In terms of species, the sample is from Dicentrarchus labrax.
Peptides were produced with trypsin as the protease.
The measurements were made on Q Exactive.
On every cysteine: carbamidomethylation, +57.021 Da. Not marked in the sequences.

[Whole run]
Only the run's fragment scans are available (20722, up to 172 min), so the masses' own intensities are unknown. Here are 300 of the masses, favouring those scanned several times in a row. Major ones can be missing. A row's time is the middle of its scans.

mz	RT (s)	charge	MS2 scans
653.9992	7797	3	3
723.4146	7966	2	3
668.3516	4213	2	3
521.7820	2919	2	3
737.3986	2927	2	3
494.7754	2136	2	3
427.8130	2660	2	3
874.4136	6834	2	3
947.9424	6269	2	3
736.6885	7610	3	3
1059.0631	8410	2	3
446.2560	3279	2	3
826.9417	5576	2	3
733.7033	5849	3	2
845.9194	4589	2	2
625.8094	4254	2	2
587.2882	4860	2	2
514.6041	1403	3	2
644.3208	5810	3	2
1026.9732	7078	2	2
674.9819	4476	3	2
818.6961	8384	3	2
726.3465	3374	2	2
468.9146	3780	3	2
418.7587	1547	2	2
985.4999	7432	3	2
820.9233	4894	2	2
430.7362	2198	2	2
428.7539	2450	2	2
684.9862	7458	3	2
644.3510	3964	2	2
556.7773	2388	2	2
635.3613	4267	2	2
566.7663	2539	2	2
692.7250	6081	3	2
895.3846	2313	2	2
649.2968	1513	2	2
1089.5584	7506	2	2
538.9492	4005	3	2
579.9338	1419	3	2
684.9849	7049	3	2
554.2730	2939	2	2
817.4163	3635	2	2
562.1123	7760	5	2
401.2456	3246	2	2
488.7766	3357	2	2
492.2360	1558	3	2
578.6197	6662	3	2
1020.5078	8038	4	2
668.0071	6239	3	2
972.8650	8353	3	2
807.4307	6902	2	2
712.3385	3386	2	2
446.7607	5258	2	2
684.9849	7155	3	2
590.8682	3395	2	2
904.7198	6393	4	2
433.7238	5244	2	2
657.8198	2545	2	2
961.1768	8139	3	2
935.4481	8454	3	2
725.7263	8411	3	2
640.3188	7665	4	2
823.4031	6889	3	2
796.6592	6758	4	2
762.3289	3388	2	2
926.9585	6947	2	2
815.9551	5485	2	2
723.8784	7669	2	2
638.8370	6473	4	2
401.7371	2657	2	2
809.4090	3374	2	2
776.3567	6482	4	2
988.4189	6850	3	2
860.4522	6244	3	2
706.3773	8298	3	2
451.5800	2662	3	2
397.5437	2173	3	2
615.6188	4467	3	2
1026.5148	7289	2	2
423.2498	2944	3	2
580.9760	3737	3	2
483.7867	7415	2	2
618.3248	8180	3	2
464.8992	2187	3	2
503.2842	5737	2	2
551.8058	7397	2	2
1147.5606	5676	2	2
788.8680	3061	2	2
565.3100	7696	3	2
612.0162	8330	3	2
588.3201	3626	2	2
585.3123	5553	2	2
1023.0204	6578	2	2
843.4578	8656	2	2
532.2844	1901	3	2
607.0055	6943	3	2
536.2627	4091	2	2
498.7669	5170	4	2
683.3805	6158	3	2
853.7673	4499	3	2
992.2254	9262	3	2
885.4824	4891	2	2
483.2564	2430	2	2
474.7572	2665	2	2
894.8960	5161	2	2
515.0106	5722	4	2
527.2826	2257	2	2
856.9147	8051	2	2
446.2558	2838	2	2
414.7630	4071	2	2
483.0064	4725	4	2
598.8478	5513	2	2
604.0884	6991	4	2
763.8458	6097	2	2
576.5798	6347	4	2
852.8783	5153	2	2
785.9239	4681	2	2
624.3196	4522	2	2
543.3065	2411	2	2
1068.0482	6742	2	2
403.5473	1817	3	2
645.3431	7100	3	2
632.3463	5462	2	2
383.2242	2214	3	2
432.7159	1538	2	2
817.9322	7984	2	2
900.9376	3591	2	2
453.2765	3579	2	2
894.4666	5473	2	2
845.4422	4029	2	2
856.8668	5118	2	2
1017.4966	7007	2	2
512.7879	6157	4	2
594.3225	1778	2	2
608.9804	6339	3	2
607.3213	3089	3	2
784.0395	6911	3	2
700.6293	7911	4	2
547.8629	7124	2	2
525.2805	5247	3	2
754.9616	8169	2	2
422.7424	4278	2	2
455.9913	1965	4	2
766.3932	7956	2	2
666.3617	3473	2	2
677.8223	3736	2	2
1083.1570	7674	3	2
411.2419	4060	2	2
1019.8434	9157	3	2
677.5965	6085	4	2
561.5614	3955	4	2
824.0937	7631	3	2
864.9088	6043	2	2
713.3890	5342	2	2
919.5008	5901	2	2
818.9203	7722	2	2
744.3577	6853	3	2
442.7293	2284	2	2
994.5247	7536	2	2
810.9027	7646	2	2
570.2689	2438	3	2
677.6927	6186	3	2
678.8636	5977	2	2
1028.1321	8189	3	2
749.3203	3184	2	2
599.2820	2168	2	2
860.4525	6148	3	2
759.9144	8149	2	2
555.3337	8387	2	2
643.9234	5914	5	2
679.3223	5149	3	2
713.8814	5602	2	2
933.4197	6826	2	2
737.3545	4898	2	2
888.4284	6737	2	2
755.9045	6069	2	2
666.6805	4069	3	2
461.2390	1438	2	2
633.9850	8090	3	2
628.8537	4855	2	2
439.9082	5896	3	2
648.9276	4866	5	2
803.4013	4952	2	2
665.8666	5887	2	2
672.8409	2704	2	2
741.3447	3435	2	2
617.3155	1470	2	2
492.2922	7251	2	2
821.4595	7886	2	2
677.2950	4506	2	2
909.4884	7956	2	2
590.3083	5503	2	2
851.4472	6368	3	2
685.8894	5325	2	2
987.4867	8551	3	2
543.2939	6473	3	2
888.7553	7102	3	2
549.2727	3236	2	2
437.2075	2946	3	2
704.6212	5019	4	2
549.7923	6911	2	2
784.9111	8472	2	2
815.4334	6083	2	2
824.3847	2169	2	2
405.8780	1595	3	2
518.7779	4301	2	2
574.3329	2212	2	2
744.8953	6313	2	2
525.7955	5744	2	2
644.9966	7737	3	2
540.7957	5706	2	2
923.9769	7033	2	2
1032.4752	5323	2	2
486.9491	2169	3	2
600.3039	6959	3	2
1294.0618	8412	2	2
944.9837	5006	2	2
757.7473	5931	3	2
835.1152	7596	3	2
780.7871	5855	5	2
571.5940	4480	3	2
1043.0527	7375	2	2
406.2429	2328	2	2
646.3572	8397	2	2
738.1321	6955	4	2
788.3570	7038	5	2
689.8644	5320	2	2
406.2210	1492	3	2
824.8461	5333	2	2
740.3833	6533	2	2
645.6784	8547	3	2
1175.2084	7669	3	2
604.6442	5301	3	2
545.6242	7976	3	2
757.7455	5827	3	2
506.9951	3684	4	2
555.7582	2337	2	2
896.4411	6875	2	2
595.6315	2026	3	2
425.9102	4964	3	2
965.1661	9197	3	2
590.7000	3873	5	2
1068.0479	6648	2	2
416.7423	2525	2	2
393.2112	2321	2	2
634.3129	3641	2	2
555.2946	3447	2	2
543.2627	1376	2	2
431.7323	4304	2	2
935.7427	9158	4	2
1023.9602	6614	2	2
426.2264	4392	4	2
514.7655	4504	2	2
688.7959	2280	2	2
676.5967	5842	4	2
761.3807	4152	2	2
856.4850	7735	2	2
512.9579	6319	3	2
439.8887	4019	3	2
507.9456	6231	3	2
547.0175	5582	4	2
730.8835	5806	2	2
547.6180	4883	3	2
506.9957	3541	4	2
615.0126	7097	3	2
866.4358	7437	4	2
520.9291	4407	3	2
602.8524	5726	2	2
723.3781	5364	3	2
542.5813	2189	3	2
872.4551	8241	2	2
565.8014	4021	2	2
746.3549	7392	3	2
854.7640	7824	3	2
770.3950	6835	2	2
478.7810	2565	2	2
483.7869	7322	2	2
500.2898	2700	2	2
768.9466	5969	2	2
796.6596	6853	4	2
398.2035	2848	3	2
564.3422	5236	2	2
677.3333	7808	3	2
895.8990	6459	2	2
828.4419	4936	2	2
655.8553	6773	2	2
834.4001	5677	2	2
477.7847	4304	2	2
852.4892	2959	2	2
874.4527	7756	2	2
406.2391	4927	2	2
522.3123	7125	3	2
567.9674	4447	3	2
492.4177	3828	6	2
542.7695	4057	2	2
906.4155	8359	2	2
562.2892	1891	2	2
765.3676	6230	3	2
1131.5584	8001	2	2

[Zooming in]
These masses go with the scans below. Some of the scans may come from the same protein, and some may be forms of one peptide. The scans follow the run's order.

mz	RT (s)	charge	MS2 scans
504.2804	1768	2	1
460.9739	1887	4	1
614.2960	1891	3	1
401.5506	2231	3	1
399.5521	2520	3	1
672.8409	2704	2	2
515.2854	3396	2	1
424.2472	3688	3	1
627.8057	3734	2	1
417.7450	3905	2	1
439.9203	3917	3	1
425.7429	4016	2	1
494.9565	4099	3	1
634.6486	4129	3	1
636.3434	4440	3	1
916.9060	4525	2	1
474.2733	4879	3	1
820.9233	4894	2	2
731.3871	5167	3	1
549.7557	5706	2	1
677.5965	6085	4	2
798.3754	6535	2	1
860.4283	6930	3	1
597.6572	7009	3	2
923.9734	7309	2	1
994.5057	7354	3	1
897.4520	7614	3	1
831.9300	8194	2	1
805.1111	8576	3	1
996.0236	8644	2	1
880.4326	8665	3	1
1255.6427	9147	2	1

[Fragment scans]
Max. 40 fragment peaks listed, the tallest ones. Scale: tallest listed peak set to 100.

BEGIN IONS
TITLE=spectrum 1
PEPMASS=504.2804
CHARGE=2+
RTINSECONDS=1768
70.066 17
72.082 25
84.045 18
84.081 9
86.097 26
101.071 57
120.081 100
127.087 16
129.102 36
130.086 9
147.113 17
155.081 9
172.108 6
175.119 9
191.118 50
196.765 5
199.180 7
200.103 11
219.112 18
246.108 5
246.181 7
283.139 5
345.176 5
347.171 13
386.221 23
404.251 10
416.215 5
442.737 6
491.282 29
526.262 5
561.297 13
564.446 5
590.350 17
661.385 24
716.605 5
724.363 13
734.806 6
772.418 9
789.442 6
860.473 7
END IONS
Potential peptides: {"FAQAVSSAVK": "99%"}
Source protein: Cordon-bleu WH2 repeat protein like 1 (cobll1b, A0A8C4HRX7)
Ion assignments: 72.082 -> V immonium | 84.045 -> Q-NH3 immonium | 84.081 -> K-NH3 immonium | 101.071 -> Q immonium | 120.081 -> F immonium | 129.102 -> y1-H2O | 130.086 -> y1-NH3 | 147.113 -> y1 | 172.108 -> internal-AQ-CO | 191.118 -> a2 | 200.103 -> internal-AQ | 219.112 -> b2 | 246.108 -> internal-SSA | 246.181 -> y2 | 345.176 -> internal-AVSS | 347.171 -> b3 | 386.221 -> y8-H2O++ | 404.251 -> y4 | 491.282 -> y5 | 590.350 -> y6 | 661.385 -> y7 | 772.418 -> y8-NH3 | 789.442 -> y8

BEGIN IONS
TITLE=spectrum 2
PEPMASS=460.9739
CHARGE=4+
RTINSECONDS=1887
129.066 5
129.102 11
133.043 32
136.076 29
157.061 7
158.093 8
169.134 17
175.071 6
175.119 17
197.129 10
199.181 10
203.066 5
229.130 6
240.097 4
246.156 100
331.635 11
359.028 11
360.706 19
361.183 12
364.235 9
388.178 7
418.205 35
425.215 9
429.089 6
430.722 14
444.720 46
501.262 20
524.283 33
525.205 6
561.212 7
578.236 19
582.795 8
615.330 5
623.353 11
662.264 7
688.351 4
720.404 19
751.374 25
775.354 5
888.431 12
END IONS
Potential peptides: {"LIHSDNAHIYVCGDAR": "99%"}
Source protein: NADPH--cytochrome P450 reductase (POR, A0A8C4E776)
Ion assignments: 133.043 -> C(cam) immonium | 136.076 -> Y immonium | 158.093 -> y1-NH3 | 175.071 -> internal-SD-CO | 175.119 -> y1 | 199.181 -> a2 | 203.066 -> internal-SD | 229.130 -> y2-NH3 | 246.156 -> y2 | 361.183 -> y3 | 364.235 -> b3 | 418.205 -> y4 | 444.720 -> b8++ | 501.262 -> b9++ | 561.212 -> y5-NH3 | 578.236 -> y5 | 582.795 -> b10++ | 751.374 -> b7 | 888.431 -> b8

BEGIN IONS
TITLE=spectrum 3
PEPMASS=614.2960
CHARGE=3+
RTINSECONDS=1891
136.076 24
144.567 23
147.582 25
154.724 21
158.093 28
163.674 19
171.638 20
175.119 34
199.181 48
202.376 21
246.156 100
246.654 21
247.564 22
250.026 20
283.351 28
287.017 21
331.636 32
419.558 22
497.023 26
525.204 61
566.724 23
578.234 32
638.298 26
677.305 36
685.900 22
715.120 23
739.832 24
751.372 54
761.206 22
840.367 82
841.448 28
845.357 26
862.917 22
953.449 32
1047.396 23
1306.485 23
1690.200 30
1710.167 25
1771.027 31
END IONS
The same neutral mass as scan 2, in a different charge state and at about the same time. The peaks in common include scan 2's b7, y1, y2 and y5.
Potential peptides: {"LIHSDNAHIYVCGDAR": "99%"}
Source protein: NADPH--cytochrome P450 reductase (POR, A0A8C4E776)
Ion assignments: 136.076 -> Y immonium | 158.093 -> y1-NH3 | 175.119 -> y1 | 199.181 -> a2 | 246.156 -> y2 | 578.234 -> y5 | 638.298 -> y11++ | 677.305 -> y6 | 751.372 -> b7 | 840.367 -> y7 | 953.449 -> y8

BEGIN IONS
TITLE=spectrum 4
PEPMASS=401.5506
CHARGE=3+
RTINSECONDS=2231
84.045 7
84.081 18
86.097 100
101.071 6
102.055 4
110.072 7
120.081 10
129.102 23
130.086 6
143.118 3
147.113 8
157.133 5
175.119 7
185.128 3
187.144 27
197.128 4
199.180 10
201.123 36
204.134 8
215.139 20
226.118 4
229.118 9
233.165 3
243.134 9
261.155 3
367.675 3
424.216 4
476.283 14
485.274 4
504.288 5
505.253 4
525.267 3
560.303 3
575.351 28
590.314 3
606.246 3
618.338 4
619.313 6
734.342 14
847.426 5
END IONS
Potential peptides: {"LELLDDNSRK": "99%"}
Source protein: Clathrin light chain (clta, A0A8C4GHV0)
Ion assignments: 84.045 -> E-H2O immonium | 84.081 -> K-NH3 immonium | 86.097 -> L/I immonium | 102.055 -> E immonium | 129.102 -> y1-H2O | 130.086 -> y1-NH3 | 147.113 -> y1 | 201.123 -> internal-LD-CO | 215.139 -> a2 | 229.118 -> internal-LD | 243.134 -> b2 | 367.675 -> y6++ | 424.216 -> y7++ | 504.288 -> y4 | 619.313 -> y5 | 734.342 -> y6 | 847.426 -> y7

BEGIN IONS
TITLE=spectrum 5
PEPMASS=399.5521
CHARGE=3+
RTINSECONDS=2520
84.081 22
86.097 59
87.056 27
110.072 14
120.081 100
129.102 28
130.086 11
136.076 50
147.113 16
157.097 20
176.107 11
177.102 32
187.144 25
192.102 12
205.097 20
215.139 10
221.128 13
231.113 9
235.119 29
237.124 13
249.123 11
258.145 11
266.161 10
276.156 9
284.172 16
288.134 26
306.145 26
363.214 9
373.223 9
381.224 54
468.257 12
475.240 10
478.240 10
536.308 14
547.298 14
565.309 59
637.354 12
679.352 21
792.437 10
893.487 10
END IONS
Potential peptides: {"VGFTLNPSPHK": "99%"}
Source protein: Cytochrome P450 2K1 (A0A8C4HX89)
Ion assignments: 84.081 -> K-NH3 immonium | 86.097 -> L/I immonium | 87.056 -> N immonium | 110.072 -> H immonium | 120.081 -> F immonium | 129.102 -> a2 | 130.086 -> y1-NH3 | 147.113 -> y1 | 157.097 -> b2 | 177.102 -> internal-GF-CO | 187.144 -> internal-TL-CO | 205.097 -> internal-GF | 215.139 -> internal-TL | 221.128 -> internal-FT-CO | 231.113 -> internal-FT-H2O | 235.119 -> internal-PH | 249.123 -> internal-FT | 266.161 -> y2-H2O | 284.172 -> y2 | 288.134 -> internal-GFT-H2O | 306.145 -> internal-GFT | 363.214 -> y3-H2O | 381.224 -> y3 | 468.257 -> y4 | 547.298 -> y5-H2O | 565.309 -> y5 | 679.352 -> y6 | 792.437 -> y7 | 893.487 -> y8

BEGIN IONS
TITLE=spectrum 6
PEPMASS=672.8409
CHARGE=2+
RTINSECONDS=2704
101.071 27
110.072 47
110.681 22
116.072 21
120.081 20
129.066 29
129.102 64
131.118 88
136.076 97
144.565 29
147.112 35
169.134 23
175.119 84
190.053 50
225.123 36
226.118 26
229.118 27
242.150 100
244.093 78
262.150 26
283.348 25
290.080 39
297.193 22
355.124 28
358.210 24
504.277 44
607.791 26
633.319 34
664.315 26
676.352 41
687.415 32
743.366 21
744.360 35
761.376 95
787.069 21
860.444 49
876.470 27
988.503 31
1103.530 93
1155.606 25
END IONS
Potential peptides: {"IQDQVQEELSR": "99%"}
Source protein: Cytochrome P450 2K1 (A0A8C4HX89)
Ion assignments: 101.071 -> Q immonium | 175.119 -> y1 | 225.123 -> b2-NH3 | 242.150 -> b2 | 244.093 -> internal-QD | 262.150 -> y2 | 358.210 -> y3-NH3 | 504.277 -> y4 | 633.319 -> y5 | 743.366 -> y6-H2O | 761.376 -> y6 | 860.444 -> y7 | 988.503 -> y8 | 1103.530 -> y9

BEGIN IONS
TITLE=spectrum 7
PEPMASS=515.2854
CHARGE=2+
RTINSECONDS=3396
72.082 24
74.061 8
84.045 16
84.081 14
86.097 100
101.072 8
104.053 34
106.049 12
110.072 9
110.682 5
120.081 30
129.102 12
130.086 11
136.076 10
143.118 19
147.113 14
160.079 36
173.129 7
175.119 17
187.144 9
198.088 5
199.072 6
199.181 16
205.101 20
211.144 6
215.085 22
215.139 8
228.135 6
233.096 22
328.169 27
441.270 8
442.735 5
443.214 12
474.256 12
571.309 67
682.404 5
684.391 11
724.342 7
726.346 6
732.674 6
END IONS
Potential peptides: {"MTILPPTEK": "99%"}
Source protein: Alanine aminotransferase 1 (si:ch211-217a12.1, A0A8C4NQU9)
Ion assignments: 74.061 -> T immonium | 84.045 -> E-H2O immonium | 84.081 -> K-NH3 immonium | 86.097 -> L/I immonium | 104.053 -> M immonium | 129.102 -> y1-H2O | 130.086 -> y1-NH3 | 147.113 -> y1 | 187.144 -> internal-TI-CO | 205.101 -> a2 | 211.144 -> internal-LP | 215.085 -> b2-H2O | 215.139 -> internal-TI | 233.096 -> b2 | 328.169 -> b3-H2O | 474.256 -> y4 | 571.309 -> y5 | 684.391 -> y6

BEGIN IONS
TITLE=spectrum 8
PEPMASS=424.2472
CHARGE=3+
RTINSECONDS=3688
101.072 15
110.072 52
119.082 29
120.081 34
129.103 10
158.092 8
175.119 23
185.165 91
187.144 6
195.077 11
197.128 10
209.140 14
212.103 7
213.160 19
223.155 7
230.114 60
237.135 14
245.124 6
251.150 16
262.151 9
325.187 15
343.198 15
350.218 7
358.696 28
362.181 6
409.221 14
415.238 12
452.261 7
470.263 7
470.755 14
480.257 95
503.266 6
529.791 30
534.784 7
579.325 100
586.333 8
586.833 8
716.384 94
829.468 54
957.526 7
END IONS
Potential peptides: {"VLTQLHVAFSR": "99%"}
Source protein: NADPH--cytochrome P450 reductase (POR, A0A8C4E776)
Ion assignments: 101.072 -> Q immonium | 110.072 -> H immonium | 120.081 -> F immonium | 158.092 -> y1-NH3 | 175.119 -> y1 | 185.165 -> a2 | 209.140 -> internal-HV-CO | 212.103 -> internal-TQ-H2O | 213.160 -> b2 | 223.155 -> internal-LH-CO | 230.114 -> internal-TQ | 237.135 -> internal-HV | 245.124 -> y2-NH3 | 251.150 -> internal-LH | 262.151 -> y2 | 325.187 -> internal-LTQ-H2O | 343.198 -> internal-LTQ | 350.218 -> internal-LHV | 358.696 -> y6++ | 409.221 -> y3 | 415.238 -> y7++ | 470.263 -> y8-H2O++ | 470.755 -> y8-NH3++ | 480.257 -> y4 | 529.791 -> y9++ | 579.325 -> y5 | 586.333 -> y10++ | 586.833 -> y10++ M+1 | 716.384 -> y6 | 829.468 -> y7 | 957.526 -> y8

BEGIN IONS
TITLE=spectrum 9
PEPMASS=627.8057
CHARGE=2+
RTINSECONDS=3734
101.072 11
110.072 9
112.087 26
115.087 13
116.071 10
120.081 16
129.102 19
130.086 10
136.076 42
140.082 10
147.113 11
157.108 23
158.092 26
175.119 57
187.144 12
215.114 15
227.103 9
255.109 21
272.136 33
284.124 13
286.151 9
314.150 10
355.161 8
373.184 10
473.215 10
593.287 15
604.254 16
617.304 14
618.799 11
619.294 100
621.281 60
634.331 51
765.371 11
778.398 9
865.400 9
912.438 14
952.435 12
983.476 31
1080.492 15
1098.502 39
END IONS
Potential peptides: {"RDAFMPFSAGR": "99%"}
Source protein: Cytochrome P450 2K1 (A0A8C4HX89)
Ion assignments: 112.087 -> R-NH3 immonium | 120.081 -> F immonium | 157.108 -> y1-H2O | 158.092 -> y1-NH3 | 175.119 -> y1 | 215.114 -> y2-NH3 | 255.109 -> b2-NH3 | 272.136 -> b2 | 286.151 -> y3-NH3 | 373.184 -> y4-NH3 | 473.215 -> b4-NH3 | 593.287 -> a5 | 604.254 -> b5-NH3 | 617.304 -> y6-NH3 | 618.799 -> prec-H2O++ | 619.294 -> prec-NH3++ | 621.281 -> b5 | 634.331 -> y6 | 765.371 -> y7 | 865.400 -> b7 | 912.438 -> y8 | 952.435 -> b8 | 983.476 -> y9 | 1080.492 -> b10 | 1098.502 -> y10

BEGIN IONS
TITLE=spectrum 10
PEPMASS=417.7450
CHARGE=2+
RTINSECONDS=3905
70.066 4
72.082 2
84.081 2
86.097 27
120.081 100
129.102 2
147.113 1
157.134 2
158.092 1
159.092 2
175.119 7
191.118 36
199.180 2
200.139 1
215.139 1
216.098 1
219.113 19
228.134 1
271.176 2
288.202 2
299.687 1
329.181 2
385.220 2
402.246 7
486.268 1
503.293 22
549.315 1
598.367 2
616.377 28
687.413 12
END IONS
Potential peptides: {"FALTNLR": "99%"}
Source protein: a variant or close relative of Cytochrome P450 2K1 (A0A8C4HX89)
Ion assignments: 86.097 -> L/I immonium | 120.081 -> F immonium | 158.092 -> y1-NH3 | 175.119 -> y1 | 191.118 -> a2 | 200.139 -> internal-NL-CO | 215.139 -> internal-LT | 216.098 -> internal-TN | 219.113 -> b2 | 228.134 -> internal-NL | 271.176 -> y2-NH3 | 288.202 -> y2 | 299.687 -> y5-H2O++ | 329.181 -> internal-LTN | 385.220 -> y3-NH3 | 402.246 -> y3 | 486.268 -> y4-NH3 | 503.293 -> y4 | 598.367 -> y5-H2O | 616.377 -> y5 | 687.413 -> y6

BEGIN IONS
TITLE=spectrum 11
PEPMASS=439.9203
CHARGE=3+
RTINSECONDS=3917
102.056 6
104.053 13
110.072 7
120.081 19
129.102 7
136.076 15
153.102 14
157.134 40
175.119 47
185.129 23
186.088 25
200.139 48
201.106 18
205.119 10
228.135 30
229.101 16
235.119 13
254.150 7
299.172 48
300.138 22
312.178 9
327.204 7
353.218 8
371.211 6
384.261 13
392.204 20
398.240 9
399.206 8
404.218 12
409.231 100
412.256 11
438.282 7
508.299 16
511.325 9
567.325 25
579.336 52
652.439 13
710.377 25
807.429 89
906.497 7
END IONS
Potential peptides: {"LANIVPMAVPHR": "99%"}
Source protein: Cytochrome P450 2K1 (A0A8C4HX89)
Ion assignments: 104.053 -> M immonium | 110.072 -> H immonium | 157.134 -> a2 | 175.119 -> y1 | 185.129 -> b2 | 186.088 -> internal-AN | 200.139 -> internal-NI-CO | 201.106 -> internal-PM-CO | 205.119 -> y3++ | 228.135 -> internal-NI | 229.101 -> internal-PM | 235.119 -> internal-PH | 299.172 -> b3 | 300.138 -> internal-PMA | 312.178 -> y2 | 327.204 -> internal-NIV | 384.261 -> a4 | 392.204 -> y3-NH3 | 398.240 -> internal-ANIV | 399.206 -> internal-VPMA | 404.218 -> y7++ | 409.231 -> y3 | 412.256 -> b4 | 508.299 -> y4 | 511.325 -> b5 | 579.336 -> y5 | 710.377 -> y6 | 807.429 -> y7 | 906.497 -> y8

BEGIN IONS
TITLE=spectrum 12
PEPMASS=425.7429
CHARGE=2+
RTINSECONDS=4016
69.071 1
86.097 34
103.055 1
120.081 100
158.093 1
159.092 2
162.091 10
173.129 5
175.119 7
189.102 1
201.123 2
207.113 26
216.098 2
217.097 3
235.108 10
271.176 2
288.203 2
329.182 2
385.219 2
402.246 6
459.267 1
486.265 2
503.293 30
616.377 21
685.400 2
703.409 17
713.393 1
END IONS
Potential peptides: {"FSITNLR": "99%"}
Source protein: Cytochrome P450 2K1 (A0A8C4HX89)
Ion assignments: 86.097 -> L/I immonium | 120.081 -> F immonium | 158.093 -> y1-NH3 | 173.129 -> internal-SI-CO | 175.119 -> y1 | 201.123 -> internal-SI | 207.113 -> a2 | 216.098 -> internal-TN | 217.097 -> b2-H2O | 235.108 -> b2 | 271.176 -> y2-NH3 | 288.203 -> y2 | 329.182 -> internal-ITN | 385.219 -> y3-NH3 | 402.246 -> y3 | 486.265 -> y4-NH3 | 503.293 -> y4 | 616.377 -> y5 | 685.400 -> y6-H2O | 703.409 -> y6

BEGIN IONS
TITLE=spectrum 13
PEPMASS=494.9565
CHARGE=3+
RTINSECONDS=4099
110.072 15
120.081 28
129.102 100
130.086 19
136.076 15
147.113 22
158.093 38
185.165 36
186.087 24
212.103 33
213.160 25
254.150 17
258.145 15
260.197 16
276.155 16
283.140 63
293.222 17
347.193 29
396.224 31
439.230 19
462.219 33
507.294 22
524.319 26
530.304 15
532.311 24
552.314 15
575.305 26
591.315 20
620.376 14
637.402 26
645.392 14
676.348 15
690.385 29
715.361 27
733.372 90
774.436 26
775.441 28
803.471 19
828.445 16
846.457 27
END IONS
Potential peptides: {"LKPNALIGTLDAEK": "99%"}
Source protein: Cordon-bleu WH2 repeat protein like 1 (cobll1b, A0A8C4HRX7)
Ion assignments: 129.102 -> y1-H2O | 130.086 -> y1-NH3 | 147.113 -> y1 | 158.093 -> internal-NA-CO | 186.087 -> internal-NA | 212.103 -> internal-PN | 254.150 -> b5-NH3++ | 258.145 -> y2-H2O | 276.155 -> y2 | 283.140 -> internal-PNA | 347.193 -> y3 | 396.224 -> internal-PNAL | 462.219 -> y4 | 507.294 -> b5-NH3 | 524.319 -> b5 | 575.305 -> y5 | 620.376 -> b6-NH3 | 637.402 -> b6 | 676.348 -> y6 | 715.361 -> y7-H2O | 733.372 -> y7 | 828.445 -> y8-H2O | 846.457 -> y8

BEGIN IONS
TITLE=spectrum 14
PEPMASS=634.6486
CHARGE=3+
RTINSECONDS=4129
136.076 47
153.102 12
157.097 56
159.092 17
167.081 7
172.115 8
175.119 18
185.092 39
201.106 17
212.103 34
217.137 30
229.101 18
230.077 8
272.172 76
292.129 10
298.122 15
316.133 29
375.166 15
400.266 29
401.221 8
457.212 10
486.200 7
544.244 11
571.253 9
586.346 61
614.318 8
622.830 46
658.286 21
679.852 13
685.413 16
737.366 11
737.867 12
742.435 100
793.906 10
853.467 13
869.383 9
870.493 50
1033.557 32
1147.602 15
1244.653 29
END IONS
Potential peptides: {"SPMIDNPNYQGVWKPR": "98%"}
Source protein: Calnexin (canx, A0A8C4NQV1)
Ion assignments: 136.076 -> Y immonium | 157.097 -> a2 | 159.092 -> W immonium | 167.081 -> b2-H2O | 175.119 -> y1 | 185.092 -> b2 | 201.106 -> internal-PM-CO | 212.103 -> internal-NP | 229.101 -> internal-PM | 230.077 -> internal-DN | 272.172 -> y2 | 292.129 -> internal-YQ | 298.122 -> b3-H2O | 316.133 -> b3 | 375.166 -> internal-PNY | 400.266 -> y3 | 457.212 -> internal-PMID | 544.244 -> b5 | 571.253 -> internal-PMIDN | 586.346 -> y4 | 614.318 -> y10-NH3++ | 622.830 -> y10++ | 658.286 -> b6 | 679.852 -> y11++ | 685.413 -> y5 | 737.366 -> y12++ | 737.867 -> y12++ M+1 | 742.435 -> y6 | 793.906 -> y13++ | 853.467 -> y7-NH3 | 869.383 -> b8 | 870.493 -> y7 | 1033.557 -> y8 | 1147.602 -> y9 | 1244.653 -> y10

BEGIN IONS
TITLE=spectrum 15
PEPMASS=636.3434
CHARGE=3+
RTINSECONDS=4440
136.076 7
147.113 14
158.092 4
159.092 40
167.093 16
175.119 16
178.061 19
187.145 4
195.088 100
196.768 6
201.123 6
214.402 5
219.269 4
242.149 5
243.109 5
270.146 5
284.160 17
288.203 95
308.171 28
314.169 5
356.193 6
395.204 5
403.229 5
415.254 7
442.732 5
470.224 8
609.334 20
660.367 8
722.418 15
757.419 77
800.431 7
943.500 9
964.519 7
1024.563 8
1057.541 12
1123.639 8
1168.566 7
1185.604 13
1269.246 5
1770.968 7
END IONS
Potential peptides: {"GHISTLLQNWPEKDIR": "99%"}
Source protein: Malic enzyme (me1, A0A8C4ECX1)
Ion assignments: 158.092 -> y1-NH3 | 159.092 -> W immonium | 167.093 -> a2 | 175.119 -> y1 | 195.088 -> b2 | 201.123 -> internal-IS | 242.149 -> internal-LQ | 243.109 -> internal-QN | 288.203 -> y2 | 308.171 -> b3 | 356.193 -> internal-LQN | 395.204 -> b4 | 403.229 -> y3 | 415.254 -> internal-ISTL | 470.224 -> internal-PEKD | 609.334 -> b6 | 660.367 -> y5 | 722.418 -> b7 | 757.419 -> y6 | 800.431 -> y13++ | 943.500 -> y7 | 964.519 -> b9 | 1057.541 -> y8 | 1168.566 -> y9-NH3 | 1185.604 -> y9

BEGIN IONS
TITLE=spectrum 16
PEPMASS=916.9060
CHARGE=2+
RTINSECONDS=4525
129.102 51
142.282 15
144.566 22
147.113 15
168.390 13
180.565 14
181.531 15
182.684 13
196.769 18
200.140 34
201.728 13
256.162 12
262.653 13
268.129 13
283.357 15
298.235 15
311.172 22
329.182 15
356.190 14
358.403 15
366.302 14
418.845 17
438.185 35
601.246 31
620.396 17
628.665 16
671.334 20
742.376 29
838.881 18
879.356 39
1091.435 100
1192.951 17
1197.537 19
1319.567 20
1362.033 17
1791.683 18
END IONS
Potential peptides: {"AKEEGQVPDMFYCMK": "99%"}
Source protein: Alanine aminotransferase 1 (si:ch211-217a12.1, A0A8C4NQU9)
Ion assignments: 129.102 -> y1-H2O | 147.113 -> y1 | 200.140 -> b2 | 311.172 -> b3-H2O | 329.182 -> b3 | 438.185 -> y3 | 601.246 -> y4 | 742.376 -> b7 | 879.356 -> y6 | 1091.435 -> y8

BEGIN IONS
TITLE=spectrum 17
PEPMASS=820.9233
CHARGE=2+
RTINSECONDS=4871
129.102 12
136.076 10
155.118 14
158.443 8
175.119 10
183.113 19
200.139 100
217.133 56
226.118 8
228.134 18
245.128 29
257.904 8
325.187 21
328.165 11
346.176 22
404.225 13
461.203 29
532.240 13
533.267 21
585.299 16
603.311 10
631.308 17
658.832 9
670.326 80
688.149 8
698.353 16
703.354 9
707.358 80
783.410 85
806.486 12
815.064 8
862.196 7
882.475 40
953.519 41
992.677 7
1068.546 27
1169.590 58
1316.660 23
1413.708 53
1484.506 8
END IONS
Potential peptides: {"NLPFTDAVIHETQR": "99%"}
Source protein: Cytochrome P450 2K1 (A0A8C4HX89)
Ion assignments: 175.119 -> y1 | 200.139 -> a2 | 217.133 -> internal-PF-CO | 228.134 -> b2 | 245.128 -> internal-PF | 325.187 -> b3 | 328.165 -> internal-PFT-H2O | 346.176 -> internal-PFT | 404.225 -> y3 | 461.203 -> internal-PFTD | 532.240 -> internal-PFTDA | 533.267 -> y4 | 585.299 -> y10++ | 631.308 -> internal-PFTDAV | 658.832 -> y11++ | 670.326 -> y5 | 698.353 -> y12-H2O++ | 707.358 -> y12++ | 783.410 -> y6 | 882.475 -> y7 | 953.519 -> y8 | 1068.546 -> y9 | 1169.590 -> y10 | 1316.660 -> y11 | 1413.708 -> y12

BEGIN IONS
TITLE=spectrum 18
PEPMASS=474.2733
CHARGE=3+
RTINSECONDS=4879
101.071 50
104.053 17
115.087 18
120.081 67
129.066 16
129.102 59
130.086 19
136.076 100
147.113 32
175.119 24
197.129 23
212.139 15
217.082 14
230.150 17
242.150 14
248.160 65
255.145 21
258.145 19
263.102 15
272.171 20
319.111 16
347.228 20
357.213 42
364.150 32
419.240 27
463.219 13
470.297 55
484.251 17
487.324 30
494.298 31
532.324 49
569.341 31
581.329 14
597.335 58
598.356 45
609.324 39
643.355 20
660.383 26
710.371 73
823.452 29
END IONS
Potential peptides: {"KEVLQITDFVTK": "99%"}
Source protein: Cytochrome P450 2K1 (A0A8C4HX89)
Ion assignments: 101.071 -> Q immonium | 120.081 -> F immonium | 129.102 -> y1-H2O | 130.086 -> y1-NH3 | 147.113 -> y1 | 217.082 -> internal-TD | 230.150 -> a2 | 242.150 -> internal-LQ | 248.160 -> y2 | 258.145 -> b2 | 263.102 -> internal-DF | 347.228 -> y3 | 357.213 -> b3 | 364.150 -> internal-TDF | 463.219 -> internal-TDFV | 470.297 -> b4 | 494.298 -> y4 | 581.329 -> b5-NH3 | 598.356 -> b5 | 609.324 -> y5 | 710.371 -> y6 | 823.452 -> y7

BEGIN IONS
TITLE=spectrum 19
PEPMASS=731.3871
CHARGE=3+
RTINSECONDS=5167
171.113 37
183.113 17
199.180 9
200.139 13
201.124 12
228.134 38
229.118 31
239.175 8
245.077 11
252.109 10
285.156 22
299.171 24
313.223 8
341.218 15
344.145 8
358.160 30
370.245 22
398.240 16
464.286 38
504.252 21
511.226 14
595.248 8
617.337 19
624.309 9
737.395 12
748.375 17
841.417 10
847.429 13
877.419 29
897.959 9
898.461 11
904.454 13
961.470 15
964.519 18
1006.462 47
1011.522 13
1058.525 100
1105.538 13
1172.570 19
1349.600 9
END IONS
Potential peptides: unknown

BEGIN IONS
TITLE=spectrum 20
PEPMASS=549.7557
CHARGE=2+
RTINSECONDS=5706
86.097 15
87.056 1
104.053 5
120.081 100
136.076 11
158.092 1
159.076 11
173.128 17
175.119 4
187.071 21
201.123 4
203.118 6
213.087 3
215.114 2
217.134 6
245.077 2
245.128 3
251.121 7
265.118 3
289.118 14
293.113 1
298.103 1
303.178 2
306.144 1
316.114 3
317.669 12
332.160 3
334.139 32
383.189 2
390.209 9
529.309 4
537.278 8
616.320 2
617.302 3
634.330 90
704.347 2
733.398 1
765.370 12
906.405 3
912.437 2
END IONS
Compared with scan 9, this peptide measures about 156.10 Da lighter. The peaks in common include that scan's y1, y6, y7 and y8.
Potential peptides: {"DAFMPFSAGR": "99%"}
Source protein: Cytochrome P450 2K1 (A0A8C4HX89)
Ion assignments: 104.053 -> M immonium | 120.081 -> F immonium | 158.092 -> y1-NH3 | 159.076 -> a2 | 175.119 -> y1 | 187.071 -> b2 | 215.114 -> y2-NH3 | 217.134 -> internal-PF-CO | 245.128 -> internal-PF | 303.178 -> y3 | 306.144 -> a3 | 317.669 -> y6++ | 332.160 -> internal-PFS | 334.139 -> b3 | 383.189 -> y7++ | 390.209 -> y4 | 537.278 -> y5 | 616.320 -> y6-H2O | 617.302 -> y6-NH3 | 634.330 -> y6 | 765.370 -> y7 | 912.437 -> y8

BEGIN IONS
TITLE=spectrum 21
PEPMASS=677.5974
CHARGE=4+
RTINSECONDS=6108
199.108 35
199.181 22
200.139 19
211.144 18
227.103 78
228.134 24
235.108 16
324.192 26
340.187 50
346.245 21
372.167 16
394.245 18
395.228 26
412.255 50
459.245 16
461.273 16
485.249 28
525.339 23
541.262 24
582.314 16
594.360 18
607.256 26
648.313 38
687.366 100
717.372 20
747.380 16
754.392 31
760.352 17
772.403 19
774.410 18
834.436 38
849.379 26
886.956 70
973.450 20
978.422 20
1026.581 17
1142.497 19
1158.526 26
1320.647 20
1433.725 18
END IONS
Potential peptides: {"QVLALCSYPELLEDNKFPEDAKK": "99%"}
Source protein: Alanine aminotransferase 1 (si:ch211-217a12.1, A0A8C4NQU9)
Ion assignments: 199.108 -> internal-PE-CO | 200.139 -> a2 | 227.103 -> internal-PE | 228.134 -> b2 | 324.192 -> b3-NH3 | 340.187 -> internal-PEL | 346.245 -> y3 | 394.245 -> b4-H2O | 395.228 -> b4-NH3 | 412.255 -> b4 | 461.273 -> y4 | 525.339 -> b5 | 541.262 -> internal-PEDAK | 582.314 -> internal-PELLE | 687.366 -> y6 | 717.372 -> y12++ | 754.392 -> b7-H2O | 772.403 -> b7 | 834.436 -> y7 | 886.956 -> y15++ | 1320.647 -> y11 | 1433.725 -> y12

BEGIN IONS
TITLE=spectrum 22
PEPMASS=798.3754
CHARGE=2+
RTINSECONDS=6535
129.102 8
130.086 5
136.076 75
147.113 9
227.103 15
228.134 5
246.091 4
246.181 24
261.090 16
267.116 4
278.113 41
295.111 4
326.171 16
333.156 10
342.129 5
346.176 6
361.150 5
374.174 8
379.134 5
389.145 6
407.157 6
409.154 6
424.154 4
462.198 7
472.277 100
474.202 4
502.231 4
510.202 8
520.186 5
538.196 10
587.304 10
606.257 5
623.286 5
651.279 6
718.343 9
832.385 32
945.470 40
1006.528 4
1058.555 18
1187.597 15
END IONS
Potential peptides: {"GGYMEIINMDPEVK": "99%"}
Source protein: Alanine aminotransferase 1 (si:ch211-217a12.1, A0A8C4NQU9)
Ion assignments: 129.102 -> y1-H2O | 130.086 -> y1-NH3 | 136.076 -> Y immonium | 147.113 -> y1 | 227.103 -> internal-PE | 228.134 -> internal-IN | 246.091 -> internal-NM | 246.181 -> y2 | 261.090 -> internal-ME | 267.116 -> internal-YM-CO | 278.113 -> b3 | 295.111 -> internal-YM | 326.171 -> internal-PEV | 342.129 -> internal-DPE | 374.174 -> internal-MEI | 409.154 -> b4 | 424.154 -> internal-YME | 472.277 -> y4 | 474.202 -> internal-INMD | 510.202 -> a5 | 520.186 -> b5-H2O | 538.196 -> b5 | 587.304 -> y5 | 623.286 -> a6 | 651.279 -> b6 | 718.343 -> y6 | 832.385 -> y7 | 945.470 -> y8 | 1058.555 -> y9 | 1187.597 -> y10

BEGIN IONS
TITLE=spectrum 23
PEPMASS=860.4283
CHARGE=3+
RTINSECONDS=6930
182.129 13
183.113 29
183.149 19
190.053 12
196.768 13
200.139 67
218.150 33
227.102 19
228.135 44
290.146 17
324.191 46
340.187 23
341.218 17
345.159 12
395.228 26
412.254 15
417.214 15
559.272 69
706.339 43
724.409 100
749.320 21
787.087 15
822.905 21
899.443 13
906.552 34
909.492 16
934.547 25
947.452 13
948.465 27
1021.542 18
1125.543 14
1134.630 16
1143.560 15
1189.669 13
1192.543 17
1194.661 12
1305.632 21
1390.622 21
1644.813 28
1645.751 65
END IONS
Against scan 21, the neutral mass is about 128.10 Da lighter. Recurring here: that scan's b2 and b4. Shifted by that mass: scan 21's y3 to 218.150 (y2 here), y6 to 559.272 (y5 here), y7 to 706.339 (y6 here), y11 to 1192.543 (y10 here), y12 to 1305.632 (y11 here).
Potential peptides: {"QVLALCSYPELLEDNKFPEDAK": "90%"}
Source protein: Alanine aminotransferase 1 (si:ch211-217a12.1, A0A8C4NQU9)
Ion assignments: 200.139 -> a2 | 218.150 -> y2 | 227.102 -> internal-PE | 228.135 -> b2 | 324.191 -> b3-NH3 | 340.187 -> internal-PEL | 341.218 -> b3 | 345.159 -> y6-NH3++ | 395.228 -> b4-NH3 | 412.254 -> b4 | 559.272 -> y5 | 706.339 -> y6 | 822.905 -> y14++ | 948.465 -> y8 | 1143.560 -> b10-H2O | 1192.543 -> y10 | 1305.632 -> y11 | 1644.813 -> y14

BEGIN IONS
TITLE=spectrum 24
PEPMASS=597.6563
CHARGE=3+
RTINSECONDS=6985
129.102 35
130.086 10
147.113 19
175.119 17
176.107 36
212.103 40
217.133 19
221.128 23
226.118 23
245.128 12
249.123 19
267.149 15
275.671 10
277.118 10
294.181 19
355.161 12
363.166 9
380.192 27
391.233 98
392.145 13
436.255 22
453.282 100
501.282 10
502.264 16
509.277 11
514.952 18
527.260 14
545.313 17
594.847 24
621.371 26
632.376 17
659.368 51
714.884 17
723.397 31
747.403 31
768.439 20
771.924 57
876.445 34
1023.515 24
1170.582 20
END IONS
Potential peptides: {"KIPNPAFFEDLQPFK": "99%"}
Source protein: Calnexin (canx, A0A8C4NQV1)
Ion assignments: 129.102 -> y1-H2O | 130.086 -> y1-NH3 | 147.113 -> y1 | 212.103 -> internal-PN | 217.133 -> internal-PF-CO | 226.118 -> internal-QP | 245.128 -> internal-PF | 249.123 -> internal-FE-CO | 275.671 -> b5++ | 277.118 -> internal-FE | 294.181 -> y2 | 380.192 -> internal-PNPA | 391.233 -> y3 | 392.145 -> internal-FED | 436.255 -> b4-NH3 | 453.282 -> b4 | 501.282 -> y4-H2O | 502.264 -> y4-NH3 | 527.260 -> internal-PNPAF | 621.371 -> b6 | 632.376 -> y5 | 747.403 -> y6 | 768.439 -> b7 | 876.445 -> y7 | 1023.515 -> y8 | 1170.582 -> y9

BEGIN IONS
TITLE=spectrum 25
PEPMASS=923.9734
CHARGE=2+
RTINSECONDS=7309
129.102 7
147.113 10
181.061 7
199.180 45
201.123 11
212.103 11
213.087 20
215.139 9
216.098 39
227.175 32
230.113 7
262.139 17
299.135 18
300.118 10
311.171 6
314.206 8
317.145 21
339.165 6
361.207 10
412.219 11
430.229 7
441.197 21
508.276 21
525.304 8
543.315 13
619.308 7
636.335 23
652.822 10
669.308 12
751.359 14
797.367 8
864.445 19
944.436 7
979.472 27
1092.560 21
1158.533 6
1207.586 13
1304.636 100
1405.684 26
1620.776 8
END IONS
Potential peptides: {"LLSQTPDIDLDQFVDK": "99%"}
Source protein: Calnexin (canx, A0A8C4NQV1)
Ion assignments: 129.102 -> y1-H2O | 147.113 -> y1 | 199.180 -> a2 | 201.123 -> internal-LS | 212.103 -> internal-QT-H2O | 213.087 -> internal-PD | 216.098 -> internal-SQ | 227.175 -> b2 | 230.113 -> internal-QT | 262.139 -> y2 | 299.135 -> internal-SQT-H2O | 314.206 -> b3 | 317.145 -> internal-SQT | 361.207 -> y3 | 430.229 -> internal-LSQT | 441.197 -> internal-PDID | 508.276 -> y4 | 525.304 -> b5-H2O | 543.315 -> b5 | 619.308 -> y5-NH3 | 636.335 -> y5 | 652.822 -> y11++ | 669.308 -> internal-PDIDLD | 751.359 -> y6 | 864.445 -> y7 | 979.472 -> y8 | 1092.560 -> y9 | 1207.586 -> y10 | 1304.636 -> y11 | 1405.684 -> y12 | 1620.776 -> y14

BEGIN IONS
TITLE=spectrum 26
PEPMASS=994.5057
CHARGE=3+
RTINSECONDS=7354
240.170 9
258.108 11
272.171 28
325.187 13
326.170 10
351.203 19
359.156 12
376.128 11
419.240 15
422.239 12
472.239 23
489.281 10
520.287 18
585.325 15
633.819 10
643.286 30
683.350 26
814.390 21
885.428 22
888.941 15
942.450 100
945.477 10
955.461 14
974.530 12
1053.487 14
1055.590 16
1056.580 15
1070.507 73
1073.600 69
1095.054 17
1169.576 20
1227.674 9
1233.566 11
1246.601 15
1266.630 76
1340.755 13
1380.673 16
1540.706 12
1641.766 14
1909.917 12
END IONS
Potential peptides: {"LTEQIFNKVPGITCNPVQGAMYTFPR": "99%"}
Source protein: Alanine aminotransferase 1 (si:ch211-217a12.1, A0A8C4NQU9)
Ion assignments: 258.108 -> internal-EQ | 272.171 -> y2 | 325.187 -> internal-PVQ | 326.170 -> b3-H2O | 359.156 -> internal-TEQ | 376.128 -> internal-TCN | 419.240 -> y3 | 472.239 -> b4 | 489.281 -> internal-FNKV | 520.287 -> y4 | 585.325 -> b5 | 633.819 -> y11++ | 643.286 -> internal-PGITCN | 683.350 -> y5 | 814.390 -> y6 | 885.428 -> y7 | 942.450 -> y8 | 974.530 -> b8 | 1053.487 -> y9-NH3 | 1055.590 -> b9-H2O | 1056.580 -> b9-NH3 | 1070.507 -> y9 | 1073.600 -> b9 | 1169.576 -> y10 | 1227.674 -> b11 | 1266.630 -> y11 | 1340.755 -> b12 | 1380.673 -> y12 | 1540.706 -> y13

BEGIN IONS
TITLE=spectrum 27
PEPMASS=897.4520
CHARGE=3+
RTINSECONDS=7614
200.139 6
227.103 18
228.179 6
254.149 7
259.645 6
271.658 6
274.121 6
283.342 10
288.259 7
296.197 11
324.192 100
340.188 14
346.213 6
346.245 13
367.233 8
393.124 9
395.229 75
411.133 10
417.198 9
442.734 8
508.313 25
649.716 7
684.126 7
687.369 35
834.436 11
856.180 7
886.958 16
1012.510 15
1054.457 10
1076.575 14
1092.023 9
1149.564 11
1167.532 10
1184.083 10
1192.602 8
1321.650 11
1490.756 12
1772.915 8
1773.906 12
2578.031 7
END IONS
Relative to scan 21, the neutral mass is about 17.03 Da lighter. The peaks in common include scan 21's y3, y6, y7 and y15++. Shifted by that mass: that scan's b4 to 395.229, b5 to 508.313.
Potential peptides: {"(-17.03)-QVLALCSYPELLEDNKFPEDAKK": "90%"}
Source protein: Alanine aminotransferase 1 (si:ch211-217a12.1, A0A8C4NQU9)
Ion assignments: 200.139 -> internal-AK | 227.103 -> internal-PE | 274.121 -> internal-LC | 296.197 -> a3 | 324.192 -> b3 | 340.188 -> internal-PEL | 346.245 -> y3 | 367.233 -> a4 | 393.124 -> internal-CSY-H2O | 395.229 -> b4 | 411.133 -> internal-CSY | 508.313 -> b5 | 687.369 -> y6 | 834.436 -> y7 | 886.958 -> y15++ | 1076.575 -> y9 | 1092.023 -> y18++ | 1184.083 -> y20++ | 1772.915 -> y15 | 1773.906 -> y15 M+1

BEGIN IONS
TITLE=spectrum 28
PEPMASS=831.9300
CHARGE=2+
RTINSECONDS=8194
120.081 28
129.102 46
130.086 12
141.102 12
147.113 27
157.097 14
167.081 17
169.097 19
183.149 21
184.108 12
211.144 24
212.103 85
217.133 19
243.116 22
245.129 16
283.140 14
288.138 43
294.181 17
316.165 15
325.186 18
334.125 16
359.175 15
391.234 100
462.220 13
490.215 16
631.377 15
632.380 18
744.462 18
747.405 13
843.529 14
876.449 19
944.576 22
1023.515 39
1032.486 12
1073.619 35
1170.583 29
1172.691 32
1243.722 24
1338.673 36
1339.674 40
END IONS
Against scan 24, the neutral mass is about 128.10 Da lighter. Recurring here: that scan's y1, y2, y3, y5, y6, y7, y8 and y9. Moved by the same mass: that scan's b4 to 325.186 (b3 here).
Potential peptides: {"IPNPAFFEDLQPFK": "99%"}
Source protein: Calnexin (canx, A0A8C4NQV1)
Ion assignments: 120.081 -> F immonium | 129.102 -> y1-H2O | 130.086 -> y1-NH3 | 147.113 -> y1 | 183.149 -> a2 | 211.144 -> b2 | 283.140 -> internal-NPA | 294.181 -> y2 | 316.165 -> internal-PAF | 325.186 -> b3 | 391.234 -> y3 | 632.380 -> y5 | 747.405 -> y6 | 876.449 -> y7 | 1023.515 -> y8 | 1170.583 -> y9 | 1338.673 -> y11 | 1339.674 -> y11 M+1
Likely interfering peptide: GVMMAVETVINELKK/2 at m/z 831.45, with 157.097 -> b2 | 288.138 -> b3 | 490.215 -> b5 | 631.377 -> y5 | 744.462 -> y6 | 843.529 -> y7 | 944.576 -> y8 | 1073.619 -> y9 | 1172.691 -> y10 | 1243.722 -> y11

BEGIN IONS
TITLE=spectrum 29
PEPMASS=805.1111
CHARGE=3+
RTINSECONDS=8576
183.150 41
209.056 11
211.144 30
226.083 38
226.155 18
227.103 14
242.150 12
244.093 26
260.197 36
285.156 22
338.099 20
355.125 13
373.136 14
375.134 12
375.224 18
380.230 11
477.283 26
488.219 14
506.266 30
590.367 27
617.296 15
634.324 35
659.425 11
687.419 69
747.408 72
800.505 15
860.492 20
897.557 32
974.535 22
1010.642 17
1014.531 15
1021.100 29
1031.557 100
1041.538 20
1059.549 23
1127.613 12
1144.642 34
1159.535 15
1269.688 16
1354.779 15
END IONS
Potential peptides: {"ENEPPGPKPLPLLGNLLQMDLK": "99%"}
Source protein: a variant or close relative of Cytochrome P450 2K1 (A0A8C4HX89)
Ion assignments: 183.150 -> internal-PL-CO | 211.144 -> internal-PL | 226.083 -> b2-H2O | 226.155 -> internal-PK | 227.103 -> internal-EP | 242.150 -> internal-LQ | 244.093 -> b2 | 260.197 -> y2 | 285.156 -> internal-LGN | 355.125 -> b3-H2O | 373.136 -> b3 | 375.134 -> internal-QMD | 375.224 -> y3 | 380.230 -> internal-PGPK | 477.283 -> internal-PPGPK | 488.219 -> internal-LQMD | 506.266 -> y4 | 590.367 -> internal-PGPKPL | 617.296 -> y5-NH3 | 634.324 -> y5 | 747.408 -> y6 | 860.492 -> y7 | 974.535 -> y8 | 1014.531 -> y9-NH3 | 1021.100 -> y19++ | 1031.557 -> y9 | 1041.538 -> b10-H2O | 1059.549 -> b10 | 1127.613 -> y10-NH3 | 1144.642 -> y10 | 1269.688 -> b12 | 1354.779 -> y12

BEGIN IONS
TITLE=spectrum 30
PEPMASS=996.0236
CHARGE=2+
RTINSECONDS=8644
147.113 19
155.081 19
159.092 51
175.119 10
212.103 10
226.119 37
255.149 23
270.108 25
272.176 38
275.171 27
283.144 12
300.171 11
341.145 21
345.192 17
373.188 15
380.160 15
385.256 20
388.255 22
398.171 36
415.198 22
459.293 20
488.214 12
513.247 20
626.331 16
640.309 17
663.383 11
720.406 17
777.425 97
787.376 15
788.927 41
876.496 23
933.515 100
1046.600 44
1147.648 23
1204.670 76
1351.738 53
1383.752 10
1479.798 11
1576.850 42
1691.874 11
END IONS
Potential peptides: {"WLDPGAFGTLGVGGGFALGAK": "99%"}
Source protein: 2-hydroxyacyl-CoA lyase 2 (A0A8C4EM05)
Ion assignments: 147.113 -> y1 | 155.081 -> internal-PG | 159.092 -> W immonium | 226.119 -> internal-PGA | 270.108 -> internal-DPG | 272.176 -> a2 | 275.171 -> y3 | 300.171 -> b2 | 341.145 -> internal-DPGA | 373.188 -> internal-PGAF | 388.255 -> y4 | 415.198 -> b3 | 459.293 -> y5 | 640.309 -> b6 | 663.383 -> y7 | 720.406 -> y8 | 777.425 -> y9 | 787.376 -> b7 | 788.927 -> y18++ | 876.496 -> y10 | 933.515 -> y11 | 1046.600 -> y12 | 1147.648 -> y13 | 1204.670 -> y14 | 1351.738 -> y15 | 1479.798 -> y17 | 1576.850 -> y18 | 1691.874 -> y19

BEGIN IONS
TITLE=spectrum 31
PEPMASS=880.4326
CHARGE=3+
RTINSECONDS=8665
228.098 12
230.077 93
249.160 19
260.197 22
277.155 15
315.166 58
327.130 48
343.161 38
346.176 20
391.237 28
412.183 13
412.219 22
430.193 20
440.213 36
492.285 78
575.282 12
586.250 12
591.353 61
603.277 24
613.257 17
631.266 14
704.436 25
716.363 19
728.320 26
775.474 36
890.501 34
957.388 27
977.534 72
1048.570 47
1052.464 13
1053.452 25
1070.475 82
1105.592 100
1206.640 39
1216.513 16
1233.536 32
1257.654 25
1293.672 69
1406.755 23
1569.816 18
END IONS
Potential peptides: {"DGGISSNPDNIYLSTGASDAIVTMLK": "99%"}
Source protein: Alanine aminotransferase 1 (si:ch211-217a12.1, A0A8C4NQU9)
Ion assignments: 230.077 -> b3 | 249.160 -> internal-IY-CO | 260.197 -> y2 | 277.155 -> internal-IY | 315.166 -> a4 | 327.130 -> internal-NPD | 343.161 -> b4 | 346.176 -> internal-TML | 391.237 -> y3 | 412.183 -> b5-H2O | 430.193 -> b5 | 440.213 -> internal-PDNI | 492.285 -> y4 | 591.353 -> y5 | 603.277 -> a7 | 613.257 -> b7-H2O | 631.266 -> b7 | 704.436 -> y6 | 716.363 -> internal-PDNIYL | 728.320 -> b8 | 775.474 -> y7 | 890.501 -> y8 | 957.388 -> b10 | 977.534 -> y9 | 1048.570 -> y10 | 1052.464 -> b11-H2O | 1053.452 -> b11-NH3 | 1070.475 -> b11 | 1105.592 -> y11 | 1206.640 -> y12 | 1216.513 -> b12-NH3 | 1233.536 -> b12 | 1293.672 -> y13 | 1406.755 -> y14 | 1569.816 -> y15

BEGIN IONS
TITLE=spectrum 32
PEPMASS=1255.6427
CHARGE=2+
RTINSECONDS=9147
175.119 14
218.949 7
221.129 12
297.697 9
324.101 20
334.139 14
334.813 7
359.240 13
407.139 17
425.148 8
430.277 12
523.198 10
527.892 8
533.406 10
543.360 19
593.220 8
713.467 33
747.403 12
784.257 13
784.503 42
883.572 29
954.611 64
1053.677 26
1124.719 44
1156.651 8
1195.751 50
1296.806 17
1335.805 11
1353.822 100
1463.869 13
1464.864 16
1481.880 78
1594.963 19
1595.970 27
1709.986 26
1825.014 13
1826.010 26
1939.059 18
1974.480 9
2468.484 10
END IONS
Potential peptides: {"YCTFNDDIQGTAAVAVAGLLAALR": "99%"}
Source protein: Malic enzyme (me1, A0A8C4ECX1)
Ion assignments: 175.119 -> y1 | 324.101 -> b2 | 359.240 -> y3 | 407.139 -> b3-H2O | 425.148 -> b3 | 430.277 -> y4 | 523.198 -> internal-CTFN | 543.360 -> y5 | 713.467 -> y7 | 784.257 -> b6-NH3 | 784.503 -> y8 | 883.572 -> y9 | 954.611 -> y10 | 1053.677 -> y11 | 1124.719 -> y12 | 1195.751 -> y13 | 1296.806 -> y14 | 1335.805 -> y15-H2O | 1353.822 -> y15 | 1463.869 -> y16-H2O | 1464.864 -> y16-NH3 | 1481.880 -> y16 | 1594.963 -> y17 | 1595.970 -> y17 M+1 | 1709.986 -> y18 | 1825.014 -> y19 | 1826.010 -> y19 M+1 | 1939.059 -> y20

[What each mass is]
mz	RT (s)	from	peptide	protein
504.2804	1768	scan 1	FAQAVSSAVK	cobll1b
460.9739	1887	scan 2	LIHSDNAHIYVCGDAR	POR
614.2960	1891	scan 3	LIHSDNAHIYVCGDAR	POR
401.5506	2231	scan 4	LELLDDNSRK	clta
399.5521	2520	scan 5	VGFTLNPSPHK	Cytochrome P450 2K1 (A0A8C4HX89)
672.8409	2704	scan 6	IQDQVQEELSR	Cytochrome P450 2K1 (A0A8C4HX89)
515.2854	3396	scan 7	MTILPPTEK	si:ch211-217a12.1
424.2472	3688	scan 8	VLTQLHVAFSR	POR
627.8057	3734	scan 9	RDAFMPFSAGR	Cytochrome P450 2K1 (A0A8C4HX89)
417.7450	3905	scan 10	FALTNLR	a variant or close relative of Cytochrome P450 2K1 (A0A8C4HX89)
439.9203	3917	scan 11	LANIVPMAVPHR	Cytochrome P450 2K1 (A0A8C4HX89)
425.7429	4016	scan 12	FSITNLR	Cytochrome P450 2K1 (A0A8C4HX89)
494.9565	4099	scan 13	LKPNALIGTLDAEK	cobll1b
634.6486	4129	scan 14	SPMIDNPNYQGVWKPR	canx
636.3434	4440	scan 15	GHISTLLQNWPEKDIR	me1
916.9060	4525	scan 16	AKEEGQVPDMFYCMK	si:ch211-217a12.1
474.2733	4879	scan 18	KEVLQITDFVTK	Cytochrome P450 2K1 (A0A8C4HX89)
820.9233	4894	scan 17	NLPFTDAVIHETQR	Cytochrome P450 2K1 (A0A8C4HX89)
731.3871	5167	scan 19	unknown	-
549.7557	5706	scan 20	DAFMPFSAGR	Cytochrome P450 2K1 (A0A8C4HX89)
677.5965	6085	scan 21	QVLALCSYPELLEDNKFPEDAKK	si:ch211-217a12.1
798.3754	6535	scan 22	GGYMEIINMDPEVK	si:ch211-217a12.1
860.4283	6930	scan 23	QVLALCSYPELLEDNKFPEDAK	si:ch211-217a12.1
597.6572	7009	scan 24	KIPNPAFFEDLQPFK	canx
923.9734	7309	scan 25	LLSQTPDIDLDQFVDK	canx
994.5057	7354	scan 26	LTEQIFNKVPGITCNPVQGAMYTFPR	si:ch211-217a12.1
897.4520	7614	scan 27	(-17.03)-QVLALCSYPELLEDNKFPEDAKK	si:ch211-217a12.1
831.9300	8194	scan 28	IPNPAFFEDLQPFK	canx
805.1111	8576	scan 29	ENEPPGPKPLPLLGNLLQMDLK	a variant or close relative of Cytochrome P450 2K1 (A0A8C4HX89)
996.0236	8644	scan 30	WLDPGAFGTLGVGGGFALGAK	2-hydroxyacyl-CoA lyase 2 (A0A8C4EM05)
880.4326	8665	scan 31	DGGISSNPDNIYLSTGASDAIVTMLK	si:ch211-217a12.1
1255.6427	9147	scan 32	YCTFNDDIQGTAAVAVAGLLAALR	me1

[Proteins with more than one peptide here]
- Scans 1 and 13: 2 peptides of Cordon-bleu WH2 repeat protein like 1 (cobll1b, A0A8C4HRX7). These scans cover residues 139-152 and 956-965 of its 1041 residues.
- Scans 2, 3 and 8: 2 peptides of NADPH--cytochrome P450 reductase (POR, A0A8C4E776). These scans cover residues 590-600 and 622-637 of its 681 residues.
- Scans 5, 6, 9, 10, 11, 12, 17, 18, 20 and 29: 10 peptides of Cytochrome P450 2K1 (A0A8C4HX89) or of its close relatives.
- Scans 7, 16, 21, 22, 23, 26, 27 and 31: 7 peptides of Alanine aminotransferase 1 (si:ch211-217a12.1, A0A8C4NQU9). These scans cover residues 137-159, 197-222, 377-390, 445-470, 481-495 and 521-529 of its 549 residues.
- Scans 14, 24, 25 and 28: 4 peptides of Calnexin (canx, A0A8C4NQV1). These scans cover residues 188-203 and 406-436 of its 662 residues.
- Scans 15 and 32: 2 peptides of Malic enzyme (me1, A0A8C4ECX1). These scans cover residues 148-163 and 280-303 of its 588 residues.